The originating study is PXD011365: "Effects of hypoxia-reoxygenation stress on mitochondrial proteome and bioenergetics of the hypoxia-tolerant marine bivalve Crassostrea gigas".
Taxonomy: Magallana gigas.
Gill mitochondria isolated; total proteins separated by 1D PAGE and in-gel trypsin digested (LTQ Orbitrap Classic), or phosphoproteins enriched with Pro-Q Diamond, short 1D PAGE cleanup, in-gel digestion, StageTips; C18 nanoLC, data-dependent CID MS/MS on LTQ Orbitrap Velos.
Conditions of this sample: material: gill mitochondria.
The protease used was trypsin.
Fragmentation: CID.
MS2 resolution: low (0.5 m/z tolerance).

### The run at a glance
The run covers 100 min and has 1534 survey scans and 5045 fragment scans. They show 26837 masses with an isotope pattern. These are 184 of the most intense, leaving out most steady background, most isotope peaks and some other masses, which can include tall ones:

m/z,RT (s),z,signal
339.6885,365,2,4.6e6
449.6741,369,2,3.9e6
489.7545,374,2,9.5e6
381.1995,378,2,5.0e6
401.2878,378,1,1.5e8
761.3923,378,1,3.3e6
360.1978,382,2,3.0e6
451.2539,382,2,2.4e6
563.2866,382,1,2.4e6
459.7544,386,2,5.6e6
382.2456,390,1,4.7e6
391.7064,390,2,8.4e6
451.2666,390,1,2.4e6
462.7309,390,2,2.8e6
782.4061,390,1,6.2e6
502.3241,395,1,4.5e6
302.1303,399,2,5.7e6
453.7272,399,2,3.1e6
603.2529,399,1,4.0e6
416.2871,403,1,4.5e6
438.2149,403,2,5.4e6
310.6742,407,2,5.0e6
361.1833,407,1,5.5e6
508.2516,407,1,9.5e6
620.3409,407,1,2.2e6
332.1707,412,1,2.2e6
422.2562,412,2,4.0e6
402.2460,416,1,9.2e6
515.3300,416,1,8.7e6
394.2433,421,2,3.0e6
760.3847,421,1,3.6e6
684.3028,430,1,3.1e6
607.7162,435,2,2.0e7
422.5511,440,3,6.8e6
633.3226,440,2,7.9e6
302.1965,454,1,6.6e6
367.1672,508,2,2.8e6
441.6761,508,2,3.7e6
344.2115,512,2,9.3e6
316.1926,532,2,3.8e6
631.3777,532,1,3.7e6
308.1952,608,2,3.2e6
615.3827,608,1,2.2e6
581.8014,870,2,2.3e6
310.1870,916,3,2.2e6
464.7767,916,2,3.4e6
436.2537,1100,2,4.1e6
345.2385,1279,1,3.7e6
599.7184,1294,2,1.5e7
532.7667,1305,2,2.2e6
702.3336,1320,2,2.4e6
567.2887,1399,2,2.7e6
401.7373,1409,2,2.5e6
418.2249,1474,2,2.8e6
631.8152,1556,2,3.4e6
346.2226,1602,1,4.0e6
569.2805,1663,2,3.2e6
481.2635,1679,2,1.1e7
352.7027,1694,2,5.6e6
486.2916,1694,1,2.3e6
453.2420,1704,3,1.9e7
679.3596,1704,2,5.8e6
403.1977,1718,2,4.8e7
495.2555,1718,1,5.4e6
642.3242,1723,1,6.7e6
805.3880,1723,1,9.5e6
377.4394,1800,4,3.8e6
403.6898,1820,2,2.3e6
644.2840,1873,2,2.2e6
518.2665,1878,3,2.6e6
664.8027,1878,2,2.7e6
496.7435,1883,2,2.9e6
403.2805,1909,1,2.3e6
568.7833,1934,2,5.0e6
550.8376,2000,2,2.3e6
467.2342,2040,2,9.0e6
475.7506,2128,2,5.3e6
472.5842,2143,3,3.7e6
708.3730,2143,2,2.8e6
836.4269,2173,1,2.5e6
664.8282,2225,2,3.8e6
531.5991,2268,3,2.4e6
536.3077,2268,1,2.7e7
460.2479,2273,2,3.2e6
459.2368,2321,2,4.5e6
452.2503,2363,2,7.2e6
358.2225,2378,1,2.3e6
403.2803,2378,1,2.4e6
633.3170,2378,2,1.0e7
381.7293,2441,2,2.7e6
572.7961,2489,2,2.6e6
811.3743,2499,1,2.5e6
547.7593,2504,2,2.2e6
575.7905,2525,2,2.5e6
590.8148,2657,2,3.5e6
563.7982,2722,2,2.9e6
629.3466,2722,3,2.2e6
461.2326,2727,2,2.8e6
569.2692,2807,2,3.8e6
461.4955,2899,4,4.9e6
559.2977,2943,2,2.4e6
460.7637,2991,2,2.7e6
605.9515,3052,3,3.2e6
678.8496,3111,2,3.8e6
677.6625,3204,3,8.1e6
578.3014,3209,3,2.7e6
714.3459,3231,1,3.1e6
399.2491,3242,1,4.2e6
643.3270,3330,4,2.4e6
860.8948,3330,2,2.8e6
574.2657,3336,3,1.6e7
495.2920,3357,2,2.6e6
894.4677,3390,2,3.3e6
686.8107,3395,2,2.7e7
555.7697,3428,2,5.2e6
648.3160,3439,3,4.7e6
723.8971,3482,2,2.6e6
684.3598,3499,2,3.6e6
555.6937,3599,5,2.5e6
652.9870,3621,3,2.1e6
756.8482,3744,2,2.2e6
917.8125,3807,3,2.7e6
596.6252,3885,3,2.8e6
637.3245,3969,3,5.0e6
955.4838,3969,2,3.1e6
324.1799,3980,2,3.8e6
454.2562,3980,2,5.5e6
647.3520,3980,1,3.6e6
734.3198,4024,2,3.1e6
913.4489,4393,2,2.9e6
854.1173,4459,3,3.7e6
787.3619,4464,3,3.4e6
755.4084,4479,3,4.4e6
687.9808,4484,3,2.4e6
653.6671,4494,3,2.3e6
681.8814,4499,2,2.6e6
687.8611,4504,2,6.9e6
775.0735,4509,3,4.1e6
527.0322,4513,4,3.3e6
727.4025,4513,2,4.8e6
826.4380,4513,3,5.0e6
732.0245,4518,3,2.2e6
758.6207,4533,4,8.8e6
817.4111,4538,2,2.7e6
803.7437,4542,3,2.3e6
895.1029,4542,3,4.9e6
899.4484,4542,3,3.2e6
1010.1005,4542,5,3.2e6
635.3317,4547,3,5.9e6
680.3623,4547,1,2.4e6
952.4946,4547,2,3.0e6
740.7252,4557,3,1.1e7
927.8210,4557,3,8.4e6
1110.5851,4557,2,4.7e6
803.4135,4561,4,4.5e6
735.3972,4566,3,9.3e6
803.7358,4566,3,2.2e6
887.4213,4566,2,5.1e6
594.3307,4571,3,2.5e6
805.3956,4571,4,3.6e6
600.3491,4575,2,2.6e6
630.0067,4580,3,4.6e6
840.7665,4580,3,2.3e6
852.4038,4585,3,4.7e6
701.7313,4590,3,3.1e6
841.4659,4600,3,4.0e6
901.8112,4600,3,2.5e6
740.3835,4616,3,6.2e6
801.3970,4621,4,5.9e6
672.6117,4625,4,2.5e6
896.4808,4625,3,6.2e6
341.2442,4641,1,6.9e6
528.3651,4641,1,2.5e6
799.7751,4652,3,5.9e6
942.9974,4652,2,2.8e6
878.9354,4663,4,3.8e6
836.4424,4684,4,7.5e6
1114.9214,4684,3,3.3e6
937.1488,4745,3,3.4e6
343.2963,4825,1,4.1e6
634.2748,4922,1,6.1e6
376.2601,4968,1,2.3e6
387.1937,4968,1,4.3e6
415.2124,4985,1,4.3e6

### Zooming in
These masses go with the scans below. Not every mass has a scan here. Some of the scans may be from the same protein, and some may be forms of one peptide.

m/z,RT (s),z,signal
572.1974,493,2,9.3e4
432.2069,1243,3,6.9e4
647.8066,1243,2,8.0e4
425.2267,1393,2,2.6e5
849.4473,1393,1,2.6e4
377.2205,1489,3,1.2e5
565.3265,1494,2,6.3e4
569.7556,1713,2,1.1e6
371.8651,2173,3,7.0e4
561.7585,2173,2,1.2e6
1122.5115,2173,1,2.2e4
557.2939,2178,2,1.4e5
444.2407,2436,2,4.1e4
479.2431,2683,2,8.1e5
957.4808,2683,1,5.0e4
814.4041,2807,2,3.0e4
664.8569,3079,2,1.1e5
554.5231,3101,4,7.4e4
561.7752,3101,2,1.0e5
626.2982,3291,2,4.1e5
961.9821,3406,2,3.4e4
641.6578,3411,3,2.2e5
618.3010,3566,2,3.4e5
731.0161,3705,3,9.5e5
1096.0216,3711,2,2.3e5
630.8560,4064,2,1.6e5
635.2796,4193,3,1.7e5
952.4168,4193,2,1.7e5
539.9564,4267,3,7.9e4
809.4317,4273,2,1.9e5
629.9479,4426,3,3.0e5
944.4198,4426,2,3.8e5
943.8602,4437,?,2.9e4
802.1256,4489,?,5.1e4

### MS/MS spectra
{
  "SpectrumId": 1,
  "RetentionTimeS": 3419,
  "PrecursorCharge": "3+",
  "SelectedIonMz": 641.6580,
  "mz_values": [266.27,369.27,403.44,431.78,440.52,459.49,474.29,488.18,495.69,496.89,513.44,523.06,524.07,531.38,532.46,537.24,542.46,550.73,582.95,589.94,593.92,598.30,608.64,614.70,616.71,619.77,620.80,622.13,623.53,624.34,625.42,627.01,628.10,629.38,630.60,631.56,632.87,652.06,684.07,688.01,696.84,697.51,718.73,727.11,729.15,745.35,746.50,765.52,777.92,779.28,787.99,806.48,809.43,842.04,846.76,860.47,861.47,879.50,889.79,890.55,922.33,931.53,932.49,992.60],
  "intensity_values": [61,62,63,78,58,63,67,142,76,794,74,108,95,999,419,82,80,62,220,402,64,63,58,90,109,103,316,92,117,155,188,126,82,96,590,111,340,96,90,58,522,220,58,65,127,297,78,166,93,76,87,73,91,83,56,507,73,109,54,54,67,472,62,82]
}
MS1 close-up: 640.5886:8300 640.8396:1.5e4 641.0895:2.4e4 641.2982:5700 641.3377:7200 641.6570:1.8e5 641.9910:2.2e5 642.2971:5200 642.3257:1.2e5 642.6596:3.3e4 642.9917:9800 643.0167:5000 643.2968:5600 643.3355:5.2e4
Annotated peaks: y(5) (531.38) | y(5)^2 (266.27) | y(8) (860.47) | y(9) (931.53) | y(10)^2 (523.06) | b(7) (765.52) | b(8) (879.50) | b(9) (992.60) | b(9)^2 (496.89) | b(11)^2 (589.94) | b(13)^2 (696.84) | y(6)-NH3 (629.38) | b(12)-H2O^2 (630.60) | b(13)-H2O^2 (688.01) | a(6) (624.34) | y(7) or b(14)^2 (745.35) | y(9)+i (932.49)
First choice: DHASIQINIADVDPTTGR 0.99

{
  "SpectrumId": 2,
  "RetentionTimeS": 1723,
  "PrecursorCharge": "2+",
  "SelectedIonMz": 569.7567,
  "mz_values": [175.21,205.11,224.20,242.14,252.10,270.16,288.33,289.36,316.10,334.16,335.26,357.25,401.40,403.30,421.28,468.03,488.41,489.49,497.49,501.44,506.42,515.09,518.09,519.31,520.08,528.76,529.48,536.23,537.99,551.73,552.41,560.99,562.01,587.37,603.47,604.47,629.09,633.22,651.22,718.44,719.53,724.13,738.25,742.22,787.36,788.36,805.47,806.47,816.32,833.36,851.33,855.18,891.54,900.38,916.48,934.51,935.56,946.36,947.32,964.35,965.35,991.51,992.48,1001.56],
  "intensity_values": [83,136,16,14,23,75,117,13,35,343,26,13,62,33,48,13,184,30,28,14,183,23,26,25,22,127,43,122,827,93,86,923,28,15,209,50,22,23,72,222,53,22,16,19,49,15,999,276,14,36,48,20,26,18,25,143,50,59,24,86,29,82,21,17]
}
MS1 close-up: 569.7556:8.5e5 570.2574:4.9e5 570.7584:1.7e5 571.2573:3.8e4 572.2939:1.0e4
Annotated peaks: y(1) (175.21) | y(2) (288.33) | y(3) (401.40) | y(4) (488.41) | y(5) (603.47) | y(6) (718.44) | y(7) (805.47) | y(8) (934.51) | y(9) (991.51) | b(2) (205.11) | b(3) (334.16) | b(4) (421.28) | b(5) (536.23) | b(6) (651.22) | b(7) (738.25) | b(8) (851.33) | b(9) (964.35) | y(2)-H2O (270.16) | y(7)-H2O (787.36) | y(8)-H2O (916.48) | b(3)-H2O (316.10) | b(6)-H2O (633.22) | b(8)-H2O (833.36) | b(9)-H2O (946.36) | precursor-H2O^2 (560.99) | y(4)+i (489.49) | y(5)+i (604.47) | y(6)+i (719.53) | y(7)+i (806.47) | y(8)+i (935.56) | b(9)-H2O+i (947.32) | b(9)+i (965.35) | y(9)+i (992.48)
First choice: M[+15.9949]GESDDSLIR 0.99

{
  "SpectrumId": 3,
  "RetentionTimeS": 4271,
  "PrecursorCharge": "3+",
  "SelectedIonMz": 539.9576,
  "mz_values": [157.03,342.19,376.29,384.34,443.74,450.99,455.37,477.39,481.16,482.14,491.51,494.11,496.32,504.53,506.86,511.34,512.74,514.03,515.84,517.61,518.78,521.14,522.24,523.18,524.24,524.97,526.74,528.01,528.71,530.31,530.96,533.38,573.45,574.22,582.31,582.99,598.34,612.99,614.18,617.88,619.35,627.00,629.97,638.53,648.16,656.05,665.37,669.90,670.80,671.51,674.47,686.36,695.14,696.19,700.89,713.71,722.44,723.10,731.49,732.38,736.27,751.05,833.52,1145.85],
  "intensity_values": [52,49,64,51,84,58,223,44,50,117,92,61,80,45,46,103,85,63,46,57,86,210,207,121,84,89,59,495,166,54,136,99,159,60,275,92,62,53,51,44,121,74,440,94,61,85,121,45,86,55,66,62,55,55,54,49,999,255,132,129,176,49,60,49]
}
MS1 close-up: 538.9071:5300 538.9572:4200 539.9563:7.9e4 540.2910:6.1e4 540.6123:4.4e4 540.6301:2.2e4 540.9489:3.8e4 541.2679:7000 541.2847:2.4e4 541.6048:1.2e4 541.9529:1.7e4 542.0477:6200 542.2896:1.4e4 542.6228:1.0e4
Annotated peaks: y(5) (619.35) | y(7) (833.52) | y(9)^2 (524.97) | y(10)^2 (582.31) | y(12)^2 (674.47) | y(13)^2 (731.49) | b(2) (157.03) | b(4) (342.19) | b(5) (455.37) | b(9)^2 (443.74) | b(13)^2 (670.80) | b(14)^2 (736.27) | y(10)-H2O^2 (573.45) | y(11)-H2O^2 (629.97) | y(12)-H2O^2 (665.37) | y(13)-H2O^2 (722.44) | b(8)-H2O^2 (384.34) | b(10)-H2O^2 (491.51)
First choice: GVNALDSQTLDILMK 0.99

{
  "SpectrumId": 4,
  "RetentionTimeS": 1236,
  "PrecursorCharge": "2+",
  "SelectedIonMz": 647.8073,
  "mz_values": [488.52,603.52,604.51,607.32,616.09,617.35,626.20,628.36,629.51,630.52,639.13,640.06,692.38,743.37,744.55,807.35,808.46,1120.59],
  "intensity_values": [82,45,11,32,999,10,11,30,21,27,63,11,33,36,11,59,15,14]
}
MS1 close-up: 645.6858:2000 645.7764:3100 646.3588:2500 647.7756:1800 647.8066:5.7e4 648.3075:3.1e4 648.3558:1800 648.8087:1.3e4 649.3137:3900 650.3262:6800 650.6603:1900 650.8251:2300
Relative to scan 2, the neutral mass is about 156.10 Da heavier. Shared peaks include that scan's y(4) and y(5). Shifted by that mass: that scan's b(5) to 692.38 (b(6) here), b(6) to 807.35 (b(7) here).
Annotated peaks: y(4) (488.52) | y(5) (603.52) | b(6) (692.38) | b(7) (807.35) | precursor-H2O^2 (639.13) | y(5)+i (604.51) | b(7)+i (808.46)
First choice: RM[+15.9949]GESDDSLIR 0.90

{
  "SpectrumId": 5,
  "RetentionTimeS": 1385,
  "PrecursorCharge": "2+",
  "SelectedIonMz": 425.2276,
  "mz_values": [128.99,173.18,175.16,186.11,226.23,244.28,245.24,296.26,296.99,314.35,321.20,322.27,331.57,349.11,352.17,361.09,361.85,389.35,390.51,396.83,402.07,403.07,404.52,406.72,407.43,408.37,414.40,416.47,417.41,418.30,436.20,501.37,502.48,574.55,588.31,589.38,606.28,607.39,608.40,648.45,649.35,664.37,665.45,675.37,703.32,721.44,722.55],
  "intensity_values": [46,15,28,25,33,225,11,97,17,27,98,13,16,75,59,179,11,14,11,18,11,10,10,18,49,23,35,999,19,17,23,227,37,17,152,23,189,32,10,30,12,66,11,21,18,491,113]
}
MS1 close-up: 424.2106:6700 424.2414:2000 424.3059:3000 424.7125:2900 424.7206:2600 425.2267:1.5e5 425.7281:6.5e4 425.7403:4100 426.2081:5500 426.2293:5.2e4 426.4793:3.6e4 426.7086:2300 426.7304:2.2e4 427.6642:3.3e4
Annotated peaks: y(2) (244.28) | y(4) (414.40) | y(5) (501.37) | y(6) (664.37) | y(7) (721.44) | y(7)^2 (361.09) | b(2) (128.99) | b(3) (186.11) | b(4) (349.11) | b(5) (436.20) | b(7) (606.28) | y(2)-H2O (226.23) | b(7)-H2O (588.31) | a(4) (321.20) | a(8) (675.37) | precursor-H2O^2 (416.47) | y(5)+i (502.48) | b(7)-H2O+i (589.38) | b(7)+i (607.39) | y(6)+i (665.45) | y(7)+i (722.55)
First choice: GAGYSGLPK 0.98

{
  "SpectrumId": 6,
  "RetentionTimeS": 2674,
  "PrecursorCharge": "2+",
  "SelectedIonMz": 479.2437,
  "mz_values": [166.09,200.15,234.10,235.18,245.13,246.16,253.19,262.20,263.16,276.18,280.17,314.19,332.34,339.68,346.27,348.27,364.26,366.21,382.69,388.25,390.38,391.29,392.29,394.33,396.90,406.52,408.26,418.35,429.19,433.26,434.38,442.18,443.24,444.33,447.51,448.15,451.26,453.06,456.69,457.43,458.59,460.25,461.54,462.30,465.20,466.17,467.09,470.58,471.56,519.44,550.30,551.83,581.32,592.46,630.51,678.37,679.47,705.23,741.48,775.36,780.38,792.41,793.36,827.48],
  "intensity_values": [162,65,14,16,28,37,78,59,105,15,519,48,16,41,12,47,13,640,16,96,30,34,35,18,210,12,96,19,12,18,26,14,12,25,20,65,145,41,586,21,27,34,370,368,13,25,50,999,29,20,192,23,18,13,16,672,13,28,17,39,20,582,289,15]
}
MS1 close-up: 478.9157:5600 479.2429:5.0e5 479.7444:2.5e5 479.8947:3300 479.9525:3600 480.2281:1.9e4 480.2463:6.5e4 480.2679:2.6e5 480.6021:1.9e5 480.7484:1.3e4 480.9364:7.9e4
Annotated peaks: y(1) (166.09) | y(2) (280.17) | y(3) (408.26) | b(2) (253.19) | b(3) (366.21) | b(5) (550.30) | b(6) (678.37) | b(7) (792.41) | b(7)^2 (396.90) | y(2)-H2O (262.20) | y(2)-NH3 (263.16) | b(3)-H2O (348.27) | b(7)-NH3 (775.36) | a(4) (451.26) | precursor-H2O^2 (470.58) | b(6)+i (679.47) | b(7)+i (793.36)
First choice: DHLIAQNF 0.98

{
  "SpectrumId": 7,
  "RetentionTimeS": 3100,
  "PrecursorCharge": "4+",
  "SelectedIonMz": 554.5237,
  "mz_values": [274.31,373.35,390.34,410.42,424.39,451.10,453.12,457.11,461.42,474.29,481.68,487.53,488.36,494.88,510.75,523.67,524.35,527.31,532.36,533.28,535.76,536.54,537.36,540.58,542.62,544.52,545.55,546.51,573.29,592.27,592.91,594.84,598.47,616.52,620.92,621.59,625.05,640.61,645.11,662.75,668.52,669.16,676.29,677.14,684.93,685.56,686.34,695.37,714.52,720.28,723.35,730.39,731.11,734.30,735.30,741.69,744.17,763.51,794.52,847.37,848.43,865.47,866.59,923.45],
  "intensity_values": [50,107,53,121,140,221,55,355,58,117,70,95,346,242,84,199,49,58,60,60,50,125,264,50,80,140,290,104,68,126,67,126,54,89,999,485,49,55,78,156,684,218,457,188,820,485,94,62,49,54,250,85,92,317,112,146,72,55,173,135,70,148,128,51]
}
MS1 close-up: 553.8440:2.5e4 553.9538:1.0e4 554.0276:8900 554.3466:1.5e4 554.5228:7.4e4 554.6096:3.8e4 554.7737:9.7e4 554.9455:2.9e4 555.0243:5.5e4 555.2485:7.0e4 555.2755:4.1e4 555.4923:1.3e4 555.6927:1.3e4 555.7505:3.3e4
Annotated peaks: y(12)^2 (592.27) | y(13)^2 (620.92) | y(14)^2 (684.93) | y(14)^3 (457.11) | y(15)^2 (741.69) | y(19)^3 (668.52) | b(6) (734.30) | b(7) (847.37) | b(7)^2 (424.39) | b(8)^2 (488.36) | b(10)^2 (545.55) | b(12)^2 (676.29) | b(6)+i (735.30) | b(7)+i (848.43)
First choice: VIKDFMIQGGDFDKADGSGSK 0.90

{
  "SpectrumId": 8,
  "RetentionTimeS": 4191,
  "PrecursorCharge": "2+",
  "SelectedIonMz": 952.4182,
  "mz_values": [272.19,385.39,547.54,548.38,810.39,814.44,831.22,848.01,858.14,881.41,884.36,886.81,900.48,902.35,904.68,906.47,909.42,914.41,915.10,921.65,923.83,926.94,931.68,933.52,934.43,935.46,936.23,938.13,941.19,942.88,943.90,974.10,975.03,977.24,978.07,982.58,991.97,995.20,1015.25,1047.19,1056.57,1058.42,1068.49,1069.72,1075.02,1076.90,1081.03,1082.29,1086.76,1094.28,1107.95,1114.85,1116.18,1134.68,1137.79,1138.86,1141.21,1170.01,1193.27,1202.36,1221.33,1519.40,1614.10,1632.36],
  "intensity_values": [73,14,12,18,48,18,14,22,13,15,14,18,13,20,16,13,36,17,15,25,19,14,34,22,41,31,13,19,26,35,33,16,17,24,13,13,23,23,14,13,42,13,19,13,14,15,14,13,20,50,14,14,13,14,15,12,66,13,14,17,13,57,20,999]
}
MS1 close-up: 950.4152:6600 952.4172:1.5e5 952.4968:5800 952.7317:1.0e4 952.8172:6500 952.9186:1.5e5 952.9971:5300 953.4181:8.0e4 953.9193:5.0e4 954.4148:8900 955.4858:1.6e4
Annotated peaks: y(2) (272.19) | y(6) (810.39) | y(7) (909.42) | y(8) (1056.57) | b(7) (848.01) | b(8) (995.20) | b(9) (1094.28) | b(12) (1519.40) | b(13) (1632.36) | b(8)-H2O (977.24) | b(8)-H2O+i (978.07)
First choice: [+42.0106]-M[+15.9949]QNETGEFVDM[+15.9949]YIPR 0.99

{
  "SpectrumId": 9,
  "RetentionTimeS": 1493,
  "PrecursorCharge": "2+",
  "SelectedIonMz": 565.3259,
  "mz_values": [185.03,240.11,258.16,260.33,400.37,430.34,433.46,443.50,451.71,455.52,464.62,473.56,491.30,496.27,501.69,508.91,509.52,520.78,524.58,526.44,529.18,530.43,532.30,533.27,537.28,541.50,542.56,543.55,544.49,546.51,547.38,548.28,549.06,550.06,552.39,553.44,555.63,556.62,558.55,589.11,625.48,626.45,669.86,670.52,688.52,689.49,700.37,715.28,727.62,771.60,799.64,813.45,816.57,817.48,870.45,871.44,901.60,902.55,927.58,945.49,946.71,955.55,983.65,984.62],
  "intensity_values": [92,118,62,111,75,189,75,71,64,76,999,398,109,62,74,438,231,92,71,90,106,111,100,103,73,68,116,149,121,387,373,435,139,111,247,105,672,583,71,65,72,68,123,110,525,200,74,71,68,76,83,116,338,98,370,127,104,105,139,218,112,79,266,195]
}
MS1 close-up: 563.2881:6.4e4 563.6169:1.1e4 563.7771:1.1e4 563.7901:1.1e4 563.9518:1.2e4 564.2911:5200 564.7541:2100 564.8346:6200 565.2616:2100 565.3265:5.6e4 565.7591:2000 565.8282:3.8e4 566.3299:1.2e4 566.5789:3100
Annotated peaks: y(2) (260.33) | y(4) (430.34) | y(6) (688.52) | y(7) (816.57) | y(8) (945.49) | y(8)^2 (473.56) | y(9)^2 (508.91) | b(2) (185.03) | b(6) (700.37) | b(7) (771.60) | b(8) (870.45) | b(9) (983.65) | y(5)-H2O (541.50) | y(6)-H2O (670.52) | y(8)-H2O (927.58) | a(9) (955.55) | y(6)+i (689.49) | y(7)+i (817.48) | b(8)+i (871.44) | b(9)+i (984.62)
First choice: LAEKEEAVLK 0.99

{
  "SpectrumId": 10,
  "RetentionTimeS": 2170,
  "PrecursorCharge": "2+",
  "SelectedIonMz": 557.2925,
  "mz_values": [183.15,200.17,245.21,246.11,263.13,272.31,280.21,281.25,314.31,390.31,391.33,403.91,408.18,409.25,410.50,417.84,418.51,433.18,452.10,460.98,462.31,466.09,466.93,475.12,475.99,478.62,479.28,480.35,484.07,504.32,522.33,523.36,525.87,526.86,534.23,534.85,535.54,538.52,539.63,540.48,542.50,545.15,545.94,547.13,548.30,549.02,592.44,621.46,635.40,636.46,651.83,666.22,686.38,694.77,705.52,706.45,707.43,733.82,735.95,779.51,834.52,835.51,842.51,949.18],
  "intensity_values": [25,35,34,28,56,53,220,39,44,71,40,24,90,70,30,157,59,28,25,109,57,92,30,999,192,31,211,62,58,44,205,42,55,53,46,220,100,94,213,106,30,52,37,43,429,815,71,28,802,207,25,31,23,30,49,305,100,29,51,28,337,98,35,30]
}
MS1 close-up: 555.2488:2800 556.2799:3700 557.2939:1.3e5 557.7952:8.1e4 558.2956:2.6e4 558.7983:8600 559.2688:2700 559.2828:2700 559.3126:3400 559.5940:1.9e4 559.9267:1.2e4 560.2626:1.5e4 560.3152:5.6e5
Relative to scan 6, this peptide measures about 156.10 Da heavier. Recurring here: that scan's y(2) and y(3). Shifted by that mass, divided by the ion's charge: that scan's b(3) to 522.33 (b(4) here), b(5) to 706.45 (b(6) here), b(6) to 834.52 (b(7) here), b(7)^2 to 475.12 (b(8)^2 here).
Annotated peaks: y(2) (280.21) | y(3) (408.18) | y(4) (479.28) | y(5) (592.44) | y(6) (705.52) | y(7) (842.51) | b(2) (272.31) | b(4) (522.33) | b(5) (635.40) | b(6) (706.45) | b(7) (834.52) | b(7)^2 (417.84) | b(8)^2 (475.12) | y(2)-NH3 (263.13) | y(3)-H2O (390.31) | y(4)-NH3 (462.31) | b(4)-H2O (504.32) | precursor-H2O^2 (548.30) | y(4)+i (480.35) | b(4)+i (523.36) | b(5)+i (636.46) | b(6)+i (707.43) | b(7)+i (835.51)
First choice: RDHLIAQNF 0.99

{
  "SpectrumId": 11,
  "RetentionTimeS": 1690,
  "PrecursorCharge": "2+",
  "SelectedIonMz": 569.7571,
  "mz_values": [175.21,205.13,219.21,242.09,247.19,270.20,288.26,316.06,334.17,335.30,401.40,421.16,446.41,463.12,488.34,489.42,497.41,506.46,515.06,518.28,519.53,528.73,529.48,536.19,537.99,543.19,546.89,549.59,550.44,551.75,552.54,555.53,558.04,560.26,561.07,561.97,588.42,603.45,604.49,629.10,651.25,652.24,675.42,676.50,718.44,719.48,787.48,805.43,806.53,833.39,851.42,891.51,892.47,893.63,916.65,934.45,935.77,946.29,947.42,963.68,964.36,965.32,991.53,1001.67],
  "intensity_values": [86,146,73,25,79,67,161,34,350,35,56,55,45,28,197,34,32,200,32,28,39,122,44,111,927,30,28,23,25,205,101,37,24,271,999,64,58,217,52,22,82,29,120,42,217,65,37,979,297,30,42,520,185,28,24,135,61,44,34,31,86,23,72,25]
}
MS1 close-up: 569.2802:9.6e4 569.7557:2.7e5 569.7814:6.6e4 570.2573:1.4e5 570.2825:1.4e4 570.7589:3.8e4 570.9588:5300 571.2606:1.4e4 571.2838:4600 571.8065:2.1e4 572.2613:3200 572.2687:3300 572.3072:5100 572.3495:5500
The same precursor as scan 2. Shared peaks include scan 2's y(2), y(3), y(4), y(5), y(6), y(7), y(8) and y(9).
Annotated peaks: y(1) (175.21) | y(2) (288.26) | y(3) (401.40) | y(4) (488.34) | y(5) (603.45) | y(6) (718.44) | y(7) (805.43) | y(8) (934.45) | y(9) (991.53) | b(2) (205.13) | b(3) (334.17) | b(4) (421.16) | b(5) (536.19) | b(6) (651.25) | b(8) (851.42) | b(9) (964.36) | y(2)-H2O (270.20) | y(7)-H2O (787.48) | b(3)-H2O (316.06) | b(5)-H2O (518.28) | b(8)-H2O (833.39) | precursor-H2O^2 (561.07) | y(4)+i (489.42) | y(5)+i (604.49) | b(6)+i (652.24) | y(6)+i (719.48) | y(7)+i (806.53) | b(9)+i (965.32)
First choice: M[+15.9949]GESDDSLIR 0.99

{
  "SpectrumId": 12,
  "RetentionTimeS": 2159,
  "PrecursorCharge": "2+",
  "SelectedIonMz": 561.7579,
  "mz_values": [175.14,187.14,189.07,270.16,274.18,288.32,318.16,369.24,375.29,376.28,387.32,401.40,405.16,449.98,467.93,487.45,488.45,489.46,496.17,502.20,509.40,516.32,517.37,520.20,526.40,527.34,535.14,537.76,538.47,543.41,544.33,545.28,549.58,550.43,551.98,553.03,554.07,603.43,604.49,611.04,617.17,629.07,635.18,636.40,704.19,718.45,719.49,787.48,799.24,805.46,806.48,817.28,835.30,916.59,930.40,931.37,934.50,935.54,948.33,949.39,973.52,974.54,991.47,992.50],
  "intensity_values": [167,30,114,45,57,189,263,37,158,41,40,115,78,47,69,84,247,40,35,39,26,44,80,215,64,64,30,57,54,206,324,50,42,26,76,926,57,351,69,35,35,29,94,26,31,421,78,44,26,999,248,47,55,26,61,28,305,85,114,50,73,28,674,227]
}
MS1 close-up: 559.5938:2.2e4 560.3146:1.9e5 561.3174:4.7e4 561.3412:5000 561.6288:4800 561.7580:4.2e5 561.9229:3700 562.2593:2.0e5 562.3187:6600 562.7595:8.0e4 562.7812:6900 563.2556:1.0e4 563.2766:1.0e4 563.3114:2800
Against scan 2, the neutral mass is about 16.00 Da lighter. Recurring here: scan 2's y(2), y(3), y(4), y(5), y(6), y(7), y(8) and y(9). Shifted by that mass: scan 2's b(2) to 189.07, b(3) to 318.16, b(4) to 405.16, b(5) to 520.20, b(6) to 635.18.
Annotated peaks: y(1) (175.14) | y(2) (288.32) | y(3) (401.40) | y(4) (488.45) | y(5) (603.43) | y(6) (718.45) | y(7) (805.46) | y(8) (934.50) | y(9) (991.47) | b(2) (189.07) | b(3) (318.16) | b(4) (405.16) | b(5) (520.20) | b(6) (635.18) | b(8) (835.30) | b(9) (948.33) | y(2)-H2O (270.16) | y(7)-H2O (787.48) | y(9)-H2O (973.52) | y(9)-H2O^2 (487.45) | b(4)-H2O (387.32) | b(5)-H2O (502.20) | b(6)-H2O (617.17) | b(7)-H2O (704.19) | b(8)-H2O (817.28) | b(9)-H2O (930.40) | precursor-H2O^2 (553.03) | y(4)+i (489.46) | y(5)+i (604.49) | y(6)+i (719.49) | y(7)+i (806.48) | b(9)-H2O+i (931.37) | y(8)+i (935.54) | b(9)+i (949.39) | y(9)+i (992.50)
First choice: MGESDDSLIR 0.99

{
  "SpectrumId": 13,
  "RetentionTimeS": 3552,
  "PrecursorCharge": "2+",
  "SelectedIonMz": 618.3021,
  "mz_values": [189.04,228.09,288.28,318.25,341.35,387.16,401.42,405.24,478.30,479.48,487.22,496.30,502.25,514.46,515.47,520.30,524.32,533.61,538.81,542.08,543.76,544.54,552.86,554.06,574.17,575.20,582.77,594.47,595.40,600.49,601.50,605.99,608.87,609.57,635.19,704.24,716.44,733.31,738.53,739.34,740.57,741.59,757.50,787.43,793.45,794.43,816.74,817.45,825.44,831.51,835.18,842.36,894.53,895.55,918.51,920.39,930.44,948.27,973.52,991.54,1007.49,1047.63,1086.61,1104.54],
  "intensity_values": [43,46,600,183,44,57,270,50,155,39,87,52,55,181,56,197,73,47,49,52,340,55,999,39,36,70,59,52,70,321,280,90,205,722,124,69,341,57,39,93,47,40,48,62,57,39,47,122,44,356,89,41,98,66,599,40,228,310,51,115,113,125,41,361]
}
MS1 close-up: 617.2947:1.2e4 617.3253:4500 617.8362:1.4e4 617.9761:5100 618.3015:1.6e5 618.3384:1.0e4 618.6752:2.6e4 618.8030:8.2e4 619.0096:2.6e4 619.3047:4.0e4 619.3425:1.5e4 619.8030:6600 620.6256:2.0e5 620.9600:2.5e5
Against scan 12, the neutral mass is about 113.09 Da heavier. Recurring here: scan 12's b(2), b(3), b(4), b(5) and b(6). Shifted by that mass: that scan's y(1) to 288.28 (y(2) here), y(2) to 401.42 (y(3) here), y(3) to 514.46 (y(4) here), y(4) to 601.50 (y(5) here), y(5) to 716.44 (y(6) here).
Annotated peaks: y(2) (288.28) | y(3) (401.42) | y(4) (514.46) | y(5) (601.50) | y(6) (716.44) | y(7) (831.51) | y(8) (918.51) | y(9) (1047.63) | y(9)^2 (524.32) | b(2) (189.04) | b(3) (318.25) | b(4) (405.24) | b(5) (520.30) | b(6) (635.19) | b(4)-H2O (387.16) | b(5)-H2O (502.25) | b(7)-H2O (704.24) | b(8)-H2O (817.45) | b(9)-H2O (930.44) | y(10)^2 or b(10)^2 (552.86) | y(10) or b(10) (1104.54) | precursor-H2O^2 (609.57) | y(4)+i (515.47)
First choice: MGESDDSLIRL 0.99

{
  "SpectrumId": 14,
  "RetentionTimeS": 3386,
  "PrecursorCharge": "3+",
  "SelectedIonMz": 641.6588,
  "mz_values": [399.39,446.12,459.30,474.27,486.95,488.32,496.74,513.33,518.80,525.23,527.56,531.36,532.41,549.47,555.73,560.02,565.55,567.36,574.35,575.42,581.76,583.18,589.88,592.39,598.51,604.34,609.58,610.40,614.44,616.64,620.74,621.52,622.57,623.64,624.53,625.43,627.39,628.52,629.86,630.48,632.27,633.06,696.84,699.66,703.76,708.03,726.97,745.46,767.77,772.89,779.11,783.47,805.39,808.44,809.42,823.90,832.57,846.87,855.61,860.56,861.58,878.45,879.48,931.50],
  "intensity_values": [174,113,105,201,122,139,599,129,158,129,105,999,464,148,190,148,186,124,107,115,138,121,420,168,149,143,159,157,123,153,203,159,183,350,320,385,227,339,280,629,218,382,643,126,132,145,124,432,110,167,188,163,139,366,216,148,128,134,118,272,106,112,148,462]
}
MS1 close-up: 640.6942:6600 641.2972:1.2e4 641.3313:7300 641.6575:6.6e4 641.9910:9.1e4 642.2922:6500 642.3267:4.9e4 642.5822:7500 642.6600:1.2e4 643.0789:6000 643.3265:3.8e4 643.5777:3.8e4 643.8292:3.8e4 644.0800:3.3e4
Same precursor as scan 1. Shared peaks include that scan's b(8), b(9)^2, b(11)^2, b(13)^2, y(5), y(8) and y(9).
Annotated peaks: y(5) (531.36) | y(7) (745.46) | y(8) (860.56) | y(9) (931.50) | b(8) (879.48) | b(9)^2 (496.74) | b(11)^2 (589.88) | b(13)^2 (696.84) | y(8)+i (861.58)
First choice: DHASIQINIADVDPTTGR 0.90

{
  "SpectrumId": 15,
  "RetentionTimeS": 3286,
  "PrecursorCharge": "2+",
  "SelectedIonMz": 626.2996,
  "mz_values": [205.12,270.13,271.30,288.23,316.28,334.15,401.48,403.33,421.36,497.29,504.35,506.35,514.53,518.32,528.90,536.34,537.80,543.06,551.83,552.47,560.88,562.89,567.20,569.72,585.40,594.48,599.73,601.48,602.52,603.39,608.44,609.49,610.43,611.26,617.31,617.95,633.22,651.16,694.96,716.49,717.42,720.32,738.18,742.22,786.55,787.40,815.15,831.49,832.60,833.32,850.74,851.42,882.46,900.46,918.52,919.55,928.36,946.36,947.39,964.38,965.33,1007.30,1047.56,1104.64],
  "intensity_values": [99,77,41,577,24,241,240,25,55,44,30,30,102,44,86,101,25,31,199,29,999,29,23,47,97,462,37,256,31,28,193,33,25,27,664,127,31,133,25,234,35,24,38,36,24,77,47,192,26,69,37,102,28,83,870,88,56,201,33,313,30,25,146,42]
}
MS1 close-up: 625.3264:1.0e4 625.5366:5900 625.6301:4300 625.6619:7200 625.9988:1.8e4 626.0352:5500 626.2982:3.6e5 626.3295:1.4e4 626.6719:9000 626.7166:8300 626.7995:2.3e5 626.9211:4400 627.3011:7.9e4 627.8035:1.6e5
Compared with scan 13, this peptide measures about 16.00 Da heavier. The peaks in common include scan 13's y(2), y(3), y(4), y(5), y(6), y(7), y(8) and y(9). Moved by the same mass: that scan's b(2) to 205.12, b(3) to 334.15, b(5) to 536.34, b(6) to 651.16.
Annotated peaks: y(2) (288.23) | y(3) (401.48) | y(4) (514.53) | y(5) (601.48) | y(6) (716.49) | y(7) (831.49) | y(8) (918.52) | y(9) (1047.56) | y(10) (1104.64) | b(2) (205.12) | b(3) (334.15) | b(5) (536.34) | b(6) (651.16) | b(7) (738.18) | b(8) (851.42) | b(9) (964.38) | b(10)^2 (560.88) | y(4)-NH3 (497.29) | y(8)-H2O (900.46) | b(3)-H2O (316.28) | b(5)-H2O (518.32) | b(6)-H2O (633.22) | b(7)-H2O (720.32) | b(8)-H2O (833.32) | b(9)-H2O (946.36) | precursor-H2O^2 (617.31) | y(5)+i (602.52) | y(6)+i (717.42) | y(7)+i (832.60) | y(8)+i (919.55) | b(9)-H2O+i (947.39) | b(9)+i (965.33)
First choice: M[+15.9949]GESDDSLIRL 0.99

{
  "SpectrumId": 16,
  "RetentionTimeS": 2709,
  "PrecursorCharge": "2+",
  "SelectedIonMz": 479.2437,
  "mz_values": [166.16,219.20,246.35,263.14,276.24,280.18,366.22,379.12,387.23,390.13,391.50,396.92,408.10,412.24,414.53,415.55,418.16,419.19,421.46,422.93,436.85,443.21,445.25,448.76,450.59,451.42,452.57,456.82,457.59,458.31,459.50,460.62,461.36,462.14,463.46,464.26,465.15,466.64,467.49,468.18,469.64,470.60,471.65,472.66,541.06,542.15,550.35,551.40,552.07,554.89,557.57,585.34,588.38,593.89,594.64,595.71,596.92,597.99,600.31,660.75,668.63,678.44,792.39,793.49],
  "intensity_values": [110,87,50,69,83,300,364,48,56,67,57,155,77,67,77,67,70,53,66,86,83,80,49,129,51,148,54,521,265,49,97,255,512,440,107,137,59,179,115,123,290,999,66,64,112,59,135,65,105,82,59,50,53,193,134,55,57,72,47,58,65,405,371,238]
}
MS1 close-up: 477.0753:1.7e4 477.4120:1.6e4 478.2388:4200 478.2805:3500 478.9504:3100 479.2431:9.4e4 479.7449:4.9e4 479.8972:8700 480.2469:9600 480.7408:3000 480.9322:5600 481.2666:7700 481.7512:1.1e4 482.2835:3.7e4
The same precursor as scan 6. Recurring here: scan 6's b(3), b(5), b(6), b(7), b(7)^2, y(1), y(2) and y(3).
Annotated peaks: y(1) (166.16) | y(2) (280.18) | y(3) (408.10) | b(3) (366.22) | b(5) (550.35) | b(6) (678.44) | b(7) (792.39) | b(7)^2 (396.92) | y(2)-NH3 (263.14) | y(3)-H2O (390.13) | b(4)-H2O (461.36) | precursor-H2O^2 (470.60) | b(5)+i (551.40) | b(7)+i (793.49)
First choice: DHLIAQNF 0.90

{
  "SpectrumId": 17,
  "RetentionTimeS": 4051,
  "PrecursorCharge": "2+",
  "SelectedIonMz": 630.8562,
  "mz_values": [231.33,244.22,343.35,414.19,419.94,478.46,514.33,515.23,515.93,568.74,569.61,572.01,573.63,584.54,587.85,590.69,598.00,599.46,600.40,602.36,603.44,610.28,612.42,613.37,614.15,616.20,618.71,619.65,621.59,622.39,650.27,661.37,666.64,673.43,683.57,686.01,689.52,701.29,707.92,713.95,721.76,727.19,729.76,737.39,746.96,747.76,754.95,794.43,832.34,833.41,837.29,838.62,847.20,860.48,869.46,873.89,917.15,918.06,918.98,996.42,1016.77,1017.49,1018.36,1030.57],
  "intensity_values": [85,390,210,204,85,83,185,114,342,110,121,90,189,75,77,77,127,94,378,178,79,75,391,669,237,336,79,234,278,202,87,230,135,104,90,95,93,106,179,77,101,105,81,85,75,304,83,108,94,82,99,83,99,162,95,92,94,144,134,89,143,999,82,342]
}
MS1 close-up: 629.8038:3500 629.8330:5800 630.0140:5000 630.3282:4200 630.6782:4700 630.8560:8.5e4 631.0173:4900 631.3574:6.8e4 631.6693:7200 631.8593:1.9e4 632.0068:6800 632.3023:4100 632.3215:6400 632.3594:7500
Annotated peaks: y(2) (244.22) | y(3) (343.35) | y(4) (414.19) | y(6) (600.40) | y(8) (860.48) | y(10) (1030.57) | y(10)^2 (515.93) | b(5) (514.33) | b(6) (661.37) | b(10) (1017.49) | b(10)+i (1018.36)
First choice: MVIGLFGEAVPK 0.99

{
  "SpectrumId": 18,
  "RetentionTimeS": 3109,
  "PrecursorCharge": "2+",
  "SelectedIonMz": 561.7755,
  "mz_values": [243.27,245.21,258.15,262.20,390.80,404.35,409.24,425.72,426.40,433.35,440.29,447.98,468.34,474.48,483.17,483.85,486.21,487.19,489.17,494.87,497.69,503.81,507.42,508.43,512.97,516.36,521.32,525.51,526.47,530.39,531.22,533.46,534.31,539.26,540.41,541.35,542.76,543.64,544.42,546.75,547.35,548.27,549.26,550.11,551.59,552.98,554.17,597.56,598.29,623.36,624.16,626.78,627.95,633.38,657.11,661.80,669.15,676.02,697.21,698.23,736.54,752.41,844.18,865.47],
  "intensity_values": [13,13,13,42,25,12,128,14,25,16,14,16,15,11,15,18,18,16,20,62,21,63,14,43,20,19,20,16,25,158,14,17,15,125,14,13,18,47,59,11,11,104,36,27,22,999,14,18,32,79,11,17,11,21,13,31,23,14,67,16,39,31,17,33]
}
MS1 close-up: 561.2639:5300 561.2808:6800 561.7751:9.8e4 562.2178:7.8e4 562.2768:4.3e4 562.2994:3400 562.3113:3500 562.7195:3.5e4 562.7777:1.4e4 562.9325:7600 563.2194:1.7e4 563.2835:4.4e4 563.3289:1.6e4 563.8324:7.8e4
Annotated peaks: y(2) (262.20) | y(3) (409.24) | y(4) (508.43) | y(5) (623.36) | y(6) (752.41) | y(7) (865.47) | b(5)-NH3 (598.29) | precursor-H2O^2 (552.98)
First choice: QELEDVFSR 0.98

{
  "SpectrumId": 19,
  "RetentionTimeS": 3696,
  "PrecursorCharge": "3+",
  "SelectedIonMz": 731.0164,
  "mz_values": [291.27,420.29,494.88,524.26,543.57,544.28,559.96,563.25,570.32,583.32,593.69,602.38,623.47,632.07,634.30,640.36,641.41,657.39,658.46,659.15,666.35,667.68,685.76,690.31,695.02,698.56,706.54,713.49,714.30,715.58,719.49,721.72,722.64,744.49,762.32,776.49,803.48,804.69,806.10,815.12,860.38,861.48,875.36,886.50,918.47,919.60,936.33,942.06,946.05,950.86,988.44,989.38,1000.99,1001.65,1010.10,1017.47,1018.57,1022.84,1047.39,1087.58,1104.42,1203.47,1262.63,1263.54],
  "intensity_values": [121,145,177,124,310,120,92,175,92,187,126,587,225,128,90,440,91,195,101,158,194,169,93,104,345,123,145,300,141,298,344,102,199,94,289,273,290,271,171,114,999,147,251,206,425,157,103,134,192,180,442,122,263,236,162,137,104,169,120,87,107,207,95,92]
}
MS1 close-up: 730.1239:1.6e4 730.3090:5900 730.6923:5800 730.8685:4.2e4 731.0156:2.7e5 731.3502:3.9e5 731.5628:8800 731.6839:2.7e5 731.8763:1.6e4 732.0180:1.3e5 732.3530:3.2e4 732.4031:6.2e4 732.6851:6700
Annotated peaks: y(3) (291.27) | y(4) (420.29) | y(5) (583.32) | y(6) (640.36) | y(7) (803.48) | y(8) (860.38) | y(9) (988.44) | y(9)^2 (494.88) | y(10) (1087.58) | y(12)^2 (623.47) | y(13)^2 (659.15) | y(14)^2 (715.58) | y(16)^2 (815.12) | y(19)^2 (1010.10) | b(5) (563.25) | b(6) (634.30) | b(7) (762.32) | b(8) (875.36) | b(10) (1047.39) | b(10)^2 (524.26) | b(11) (1104.42) | b(12) (1203.47) | b(12)^2 (602.38) | b(13)^2 (666.35) | b(14)^2 (695.02) | b(15)^2 (776.49) | b(17)^2 (886.50) | b(18)^2 (950.86) | b(18)-H2O^2 (942.06) | a(9) (918.47) | y(6)+i (641.41) | y(8)+i (861.48) | y(9)+i (989.38)
First choice: TAENFAQLATGVQGYGYEGSK 0.99

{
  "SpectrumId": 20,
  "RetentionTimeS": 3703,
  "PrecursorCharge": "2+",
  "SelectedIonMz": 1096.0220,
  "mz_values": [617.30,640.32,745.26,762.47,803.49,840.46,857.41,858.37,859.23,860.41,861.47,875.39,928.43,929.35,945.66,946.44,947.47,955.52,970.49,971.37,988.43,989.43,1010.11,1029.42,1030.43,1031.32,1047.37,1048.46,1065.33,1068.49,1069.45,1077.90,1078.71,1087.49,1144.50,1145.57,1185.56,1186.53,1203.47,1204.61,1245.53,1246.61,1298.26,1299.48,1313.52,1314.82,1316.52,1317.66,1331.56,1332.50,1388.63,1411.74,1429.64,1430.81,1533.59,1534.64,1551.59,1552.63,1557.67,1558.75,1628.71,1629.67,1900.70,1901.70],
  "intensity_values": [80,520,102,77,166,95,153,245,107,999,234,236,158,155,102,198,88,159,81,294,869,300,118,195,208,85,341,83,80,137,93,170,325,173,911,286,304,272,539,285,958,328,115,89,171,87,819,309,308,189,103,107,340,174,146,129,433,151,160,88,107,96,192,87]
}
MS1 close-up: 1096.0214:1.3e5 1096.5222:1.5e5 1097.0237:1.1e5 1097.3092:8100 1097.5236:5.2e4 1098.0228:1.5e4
The same neutral mass as scan 19, in a different charge state and at about the same time. Recurring here: scan 19's b(8), b(10), b(12), y(6), y(7), y(8), y(9) and y(19)^2.
Annotated peaks: y(6) (640.32) | y(7) (803.49) | y(8) (860.41) | y(9) (988.43) | y(11) (1144.50) | y(12) (1245.53) | y(13) (1316.52) | y(14) (1429.64) | y(15) (1557.67) | y(16) (1628.71) | y(18)^2 (945.66) | y(19)^2 (1010.11) | b(7) (762.47) | b(8) (875.39) | b(9) (946.44) | b(10) (1047.37) | b(12) (1203.47) | b(13) (1331.56) | b(14) (1388.63) | b(15) (1551.59) | b(18) (1900.70) | y(9)-NH3 (971.37) | y(14)-H2O (1411.74) | b(6)-NH3 (617.30) | b(7)-NH3 (745.26) | b(8)-H2O (857.41) | b(8)-NH3 (858.37) | b(9)-H2O (928.43) | b(10)-H2O (1029.42) | b(10)-NH3 (1030.43) | b(12)-H2O (1185.56) | b(13)-H2O (1313.52) | b(15)-H2O (1533.59) | b(8)-NH3+i (859.23) | y(8)+i (861.47) | b(9)+i (947.47) | y(9)+i (989.43) | b(10)-NH3+i (1031.32) | b(10)+i (1048.46) | y(11)+i (1145.57) | b(12)+i (1204.61) | y(12)+i (1246.61) | y(13)+i (1317.66) | b(13)+i (1332.50) | y(14)+i (1430.81) | b(15)+i (1552.63) | y(15)+i (1558.75) | y(16)+i (1629.67) | b(18)+i (1901.70)
First choice: TAENFAQLATGVQGYGYEGSK 0.99

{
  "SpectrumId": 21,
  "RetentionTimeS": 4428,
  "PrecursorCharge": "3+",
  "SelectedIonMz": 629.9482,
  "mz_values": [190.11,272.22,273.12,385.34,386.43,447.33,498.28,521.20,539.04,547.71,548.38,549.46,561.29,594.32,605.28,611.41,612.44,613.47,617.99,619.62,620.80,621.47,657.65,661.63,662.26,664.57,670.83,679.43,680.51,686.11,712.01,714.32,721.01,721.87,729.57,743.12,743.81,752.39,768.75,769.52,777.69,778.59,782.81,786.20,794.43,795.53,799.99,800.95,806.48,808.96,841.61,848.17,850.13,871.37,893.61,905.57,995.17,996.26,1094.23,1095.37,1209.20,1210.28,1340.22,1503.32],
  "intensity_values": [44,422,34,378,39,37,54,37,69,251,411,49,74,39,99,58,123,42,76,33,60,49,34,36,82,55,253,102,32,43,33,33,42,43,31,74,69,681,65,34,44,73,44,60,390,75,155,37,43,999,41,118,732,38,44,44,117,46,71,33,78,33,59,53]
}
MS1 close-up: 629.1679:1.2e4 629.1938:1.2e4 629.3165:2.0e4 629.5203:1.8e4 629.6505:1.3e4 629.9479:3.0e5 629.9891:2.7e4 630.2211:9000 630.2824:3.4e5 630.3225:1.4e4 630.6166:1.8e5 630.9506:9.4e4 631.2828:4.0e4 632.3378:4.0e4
Against scan 8, the neutral mass is about 16.00 Da lighter. Recurring here: scan 8's y(2). Moved by the same mass: scan 8's y(6) to 794.43, y(7) to 893.61.
Annotated peaks: y(2) (272.22) | y(3) (385.34) | y(4) (548.38) | y(5) (679.43) | y(6) (794.43) | y(7) (893.61) | y(7)^2 (447.33) | y(11)^2 (664.57) | y(14)^2 (850.13) | b(1) (190.11) | b(4) (561.29) | b(5) (662.26) | b(8)^2 (498.28) | b(9)^2 (547.71) | b(11)^2 (670.83) | b(12)^2 (752.39) | b(13)^2 (808.96) | b(13)-H2O^2 (799.99) | b(7) or b(14)-H2O^2 (848.17) | y(3)+i (386.43) | y(4)+i (549.46) | y(5)+i (680.51) | y(6)+i (795.53)
First choice: [+42.0106]-M[+15.9949]QNETGEFVDMYIPR 0.99

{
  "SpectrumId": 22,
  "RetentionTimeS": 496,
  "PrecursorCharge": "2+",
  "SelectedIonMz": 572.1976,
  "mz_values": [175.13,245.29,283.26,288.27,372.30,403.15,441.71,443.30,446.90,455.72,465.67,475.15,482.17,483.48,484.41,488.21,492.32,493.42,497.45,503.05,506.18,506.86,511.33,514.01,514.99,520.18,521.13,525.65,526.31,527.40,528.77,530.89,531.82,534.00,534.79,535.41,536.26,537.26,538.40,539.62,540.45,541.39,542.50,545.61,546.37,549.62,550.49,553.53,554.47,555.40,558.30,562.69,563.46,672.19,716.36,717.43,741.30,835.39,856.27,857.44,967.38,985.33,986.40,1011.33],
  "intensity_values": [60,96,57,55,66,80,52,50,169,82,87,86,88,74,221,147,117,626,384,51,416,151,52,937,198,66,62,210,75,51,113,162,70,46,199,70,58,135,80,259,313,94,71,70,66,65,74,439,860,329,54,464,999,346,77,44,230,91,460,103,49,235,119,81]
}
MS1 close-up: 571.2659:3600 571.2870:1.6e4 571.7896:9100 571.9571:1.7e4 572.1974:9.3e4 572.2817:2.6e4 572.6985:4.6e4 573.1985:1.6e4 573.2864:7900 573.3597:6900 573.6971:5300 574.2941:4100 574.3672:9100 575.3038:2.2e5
Annotated peaks: -
First choice: unidentified

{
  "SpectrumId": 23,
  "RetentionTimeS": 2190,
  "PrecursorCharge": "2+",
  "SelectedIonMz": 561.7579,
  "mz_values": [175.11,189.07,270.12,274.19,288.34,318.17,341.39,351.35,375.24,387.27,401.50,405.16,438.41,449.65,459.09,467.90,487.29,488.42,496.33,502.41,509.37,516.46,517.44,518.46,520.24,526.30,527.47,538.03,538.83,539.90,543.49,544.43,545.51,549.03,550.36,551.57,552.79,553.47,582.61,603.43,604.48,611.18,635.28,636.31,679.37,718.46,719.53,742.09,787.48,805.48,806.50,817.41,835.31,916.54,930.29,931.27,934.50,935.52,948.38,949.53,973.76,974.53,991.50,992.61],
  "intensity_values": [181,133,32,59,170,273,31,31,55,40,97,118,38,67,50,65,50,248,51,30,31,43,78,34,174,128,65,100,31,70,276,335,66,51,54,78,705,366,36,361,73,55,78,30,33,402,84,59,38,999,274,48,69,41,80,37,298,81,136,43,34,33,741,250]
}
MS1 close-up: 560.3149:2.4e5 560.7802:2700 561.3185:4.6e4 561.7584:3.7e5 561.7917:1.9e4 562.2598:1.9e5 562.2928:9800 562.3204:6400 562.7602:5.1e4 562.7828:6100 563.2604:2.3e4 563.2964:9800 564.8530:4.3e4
The same precursor as scan 12. Recurring here: scan 12's y(2), y(3), y(4), y(5), y(6), y(7), y(8) and y(9).
Annotated peaks: y(1) (175.11) | y(2) (288.34) | y(3) (401.50) | y(4) (488.42) | y(5) (603.43) | y(6) (718.46) | y(7) (805.48) | y(8) (934.50) | y(8)^2 (467.90) | y(9) (991.50) | y(9)^2 (496.33) | b(2) (189.07) | b(3) (318.17) | b(4) (405.16) | b(5) (520.24) | b(6) (635.28) | b(8) (835.31) | b(9) (948.38) | y(7)-H2O (787.48) | y(8)-H2O (916.54) | b(4)-H2O (387.27) | b(8)-H2O (817.41) | precursor-H2O^2 (552.79) | y(5)+i (604.48) | b(6)+i (636.31) | y(6)+i (719.53) | y(7)+i (806.50) | y(8)+i (935.52) | b(9)+i (949.53) | y(9)+i (992.61)
First choice: MGESDDSLIR 0.99

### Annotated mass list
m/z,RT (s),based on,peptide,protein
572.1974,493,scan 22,unlabelled,-
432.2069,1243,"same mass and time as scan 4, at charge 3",RM[+15.9949]GESDDSLIR,40S ribosomal protein S21 (A0A8W8JJ07)
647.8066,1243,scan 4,RM[+15.9949]GESDDSLIR,40S ribosomal protein S21 (A0A8W8JJ07)
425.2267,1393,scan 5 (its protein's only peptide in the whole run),GAGYSGLPK,EF-hand domain-containing protein (A0A8W8IDS9) (rests on one peptide)
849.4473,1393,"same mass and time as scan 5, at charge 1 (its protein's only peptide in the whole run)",GAGYSGLPK,EF-hand domain-containing protein (A0A8W8IDS9) (rests on one peptide)
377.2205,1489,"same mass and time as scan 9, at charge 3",LAEKEEAVLK,40S ribosomal protein S8 (K1PEP0)
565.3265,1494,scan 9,LAEKEEAVLK,40S ribosomal protein S8 (K1PEP0)
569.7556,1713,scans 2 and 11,M[+15.9949]GESDDSLIR,40S ribosomal protein S21 (A0A8W8JJ07)
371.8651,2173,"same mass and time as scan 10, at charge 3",RDHLIAQNF,40S ribosomal protein S21 (A0A8W8JJ07)
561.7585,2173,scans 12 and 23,MGESDDSLIR,40S ribosomal protein S21 (A0A8W8JJ07)
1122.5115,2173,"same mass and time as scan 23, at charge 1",MGESDDSLIR,40S ribosomal protein S21 (A0A8W8JJ07)
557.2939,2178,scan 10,RDHLIAQNF,40S ribosomal protein S21 (A0A8W8JJ07)
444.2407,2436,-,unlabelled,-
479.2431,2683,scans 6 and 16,DHLIAQNF,40S ribosomal protein S21 (A0A8W8JJ07)
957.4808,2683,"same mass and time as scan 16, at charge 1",DHLIAQNF,40S ribosomal protein S21 (A0A8W8JJ07)
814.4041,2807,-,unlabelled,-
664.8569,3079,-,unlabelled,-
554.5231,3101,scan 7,VIKDFMIQGGDFDKADGSGSK,Peptidyl-prolyl cis-trans isomerase (A0A8W8JXY6)
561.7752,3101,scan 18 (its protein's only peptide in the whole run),QELEDVFSR,RRM domain-containing protein (A0A8W8NGV3) (rests on one peptide)
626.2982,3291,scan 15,M[+15.9949]GESDDSLIRL,40S ribosomal protein S21 (A0A8W8JJ07)
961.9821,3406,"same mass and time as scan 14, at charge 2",DHASIQINIADVDPTTGR,40S ribosomal protein S21 (A0A8W8JJ07)
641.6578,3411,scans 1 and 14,DHASIQINIADVDPTTGR,40S ribosomal protein S21 (A0A8W8JJ07)
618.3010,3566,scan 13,MGESDDSLIRL,40S ribosomal protein S21 (A0A8W8JJ07)
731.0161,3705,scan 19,TAENFAQLATGVQGYGYEGSK,Peptidyl-prolyl cis-trans isomerase (A0A8W8JXY6)
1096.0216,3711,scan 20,TAENFAQLATGVQGYGYEGSK,Peptidyl-prolyl cis-trans isomerase (A0A8W8JXY6)
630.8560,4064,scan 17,MVIGLFGEAVPK,Peptidyl-prolyl cis-trans isomerase (A0A8W8JXY6)
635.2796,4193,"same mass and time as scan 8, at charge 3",[+42.0106]-M[+15.9949]QNETGEFVDM[+15.9949]YIPR,40S ribosomal protein S21 (A0A8W8JJ07)
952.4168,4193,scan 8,[+42.0106]-M[+15.9949]QNETGEFVDM[+15.9949]YIPR,40S ribosomal protein S21 (A0A8W8JJ07)
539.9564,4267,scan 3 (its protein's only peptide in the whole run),GVNALDSQTLDILMK,Actin-related protein 2/3 complex subunit 5 (K1P137) (rests on one peptide)
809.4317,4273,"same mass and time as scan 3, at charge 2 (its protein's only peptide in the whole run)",GVNALDSQTLDILMK,Actin-related protein 2/3 complex subunit 5 (K1P137) (rests on one peptide)
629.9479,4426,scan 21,[+42.0106]-M[+15.9949]QNETGEFVDMYIPR,40S ribosomal protein S21 (A0A8W8JJ07)
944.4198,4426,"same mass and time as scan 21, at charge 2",[+42.0106]-M[+15.9949]QNETGEFVDMYIPR,40S ribosomal protein S21 (A0A8W8JJ07)
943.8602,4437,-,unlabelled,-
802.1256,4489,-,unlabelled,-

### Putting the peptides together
- Scans 1, 2, 4, 6, 8, 10, 11, 12, 13, 14, 15, 16, 21 and 23: 7 peptides of 40S ribosomal protein S21 (A0A8W8JJ07, Magallana gigas). These scans cover residues 1-15, 28-45, 61-72 and 75-83 of its 83 residues.
- Scans 7, 17, 19 and 20: 3 peptides of Peptidyl-prolyl cis-trans isomerase (A0A8W8JXY6, Magallana gigas). These scans cover residues 63-95 and 99-119 of its 223 residues.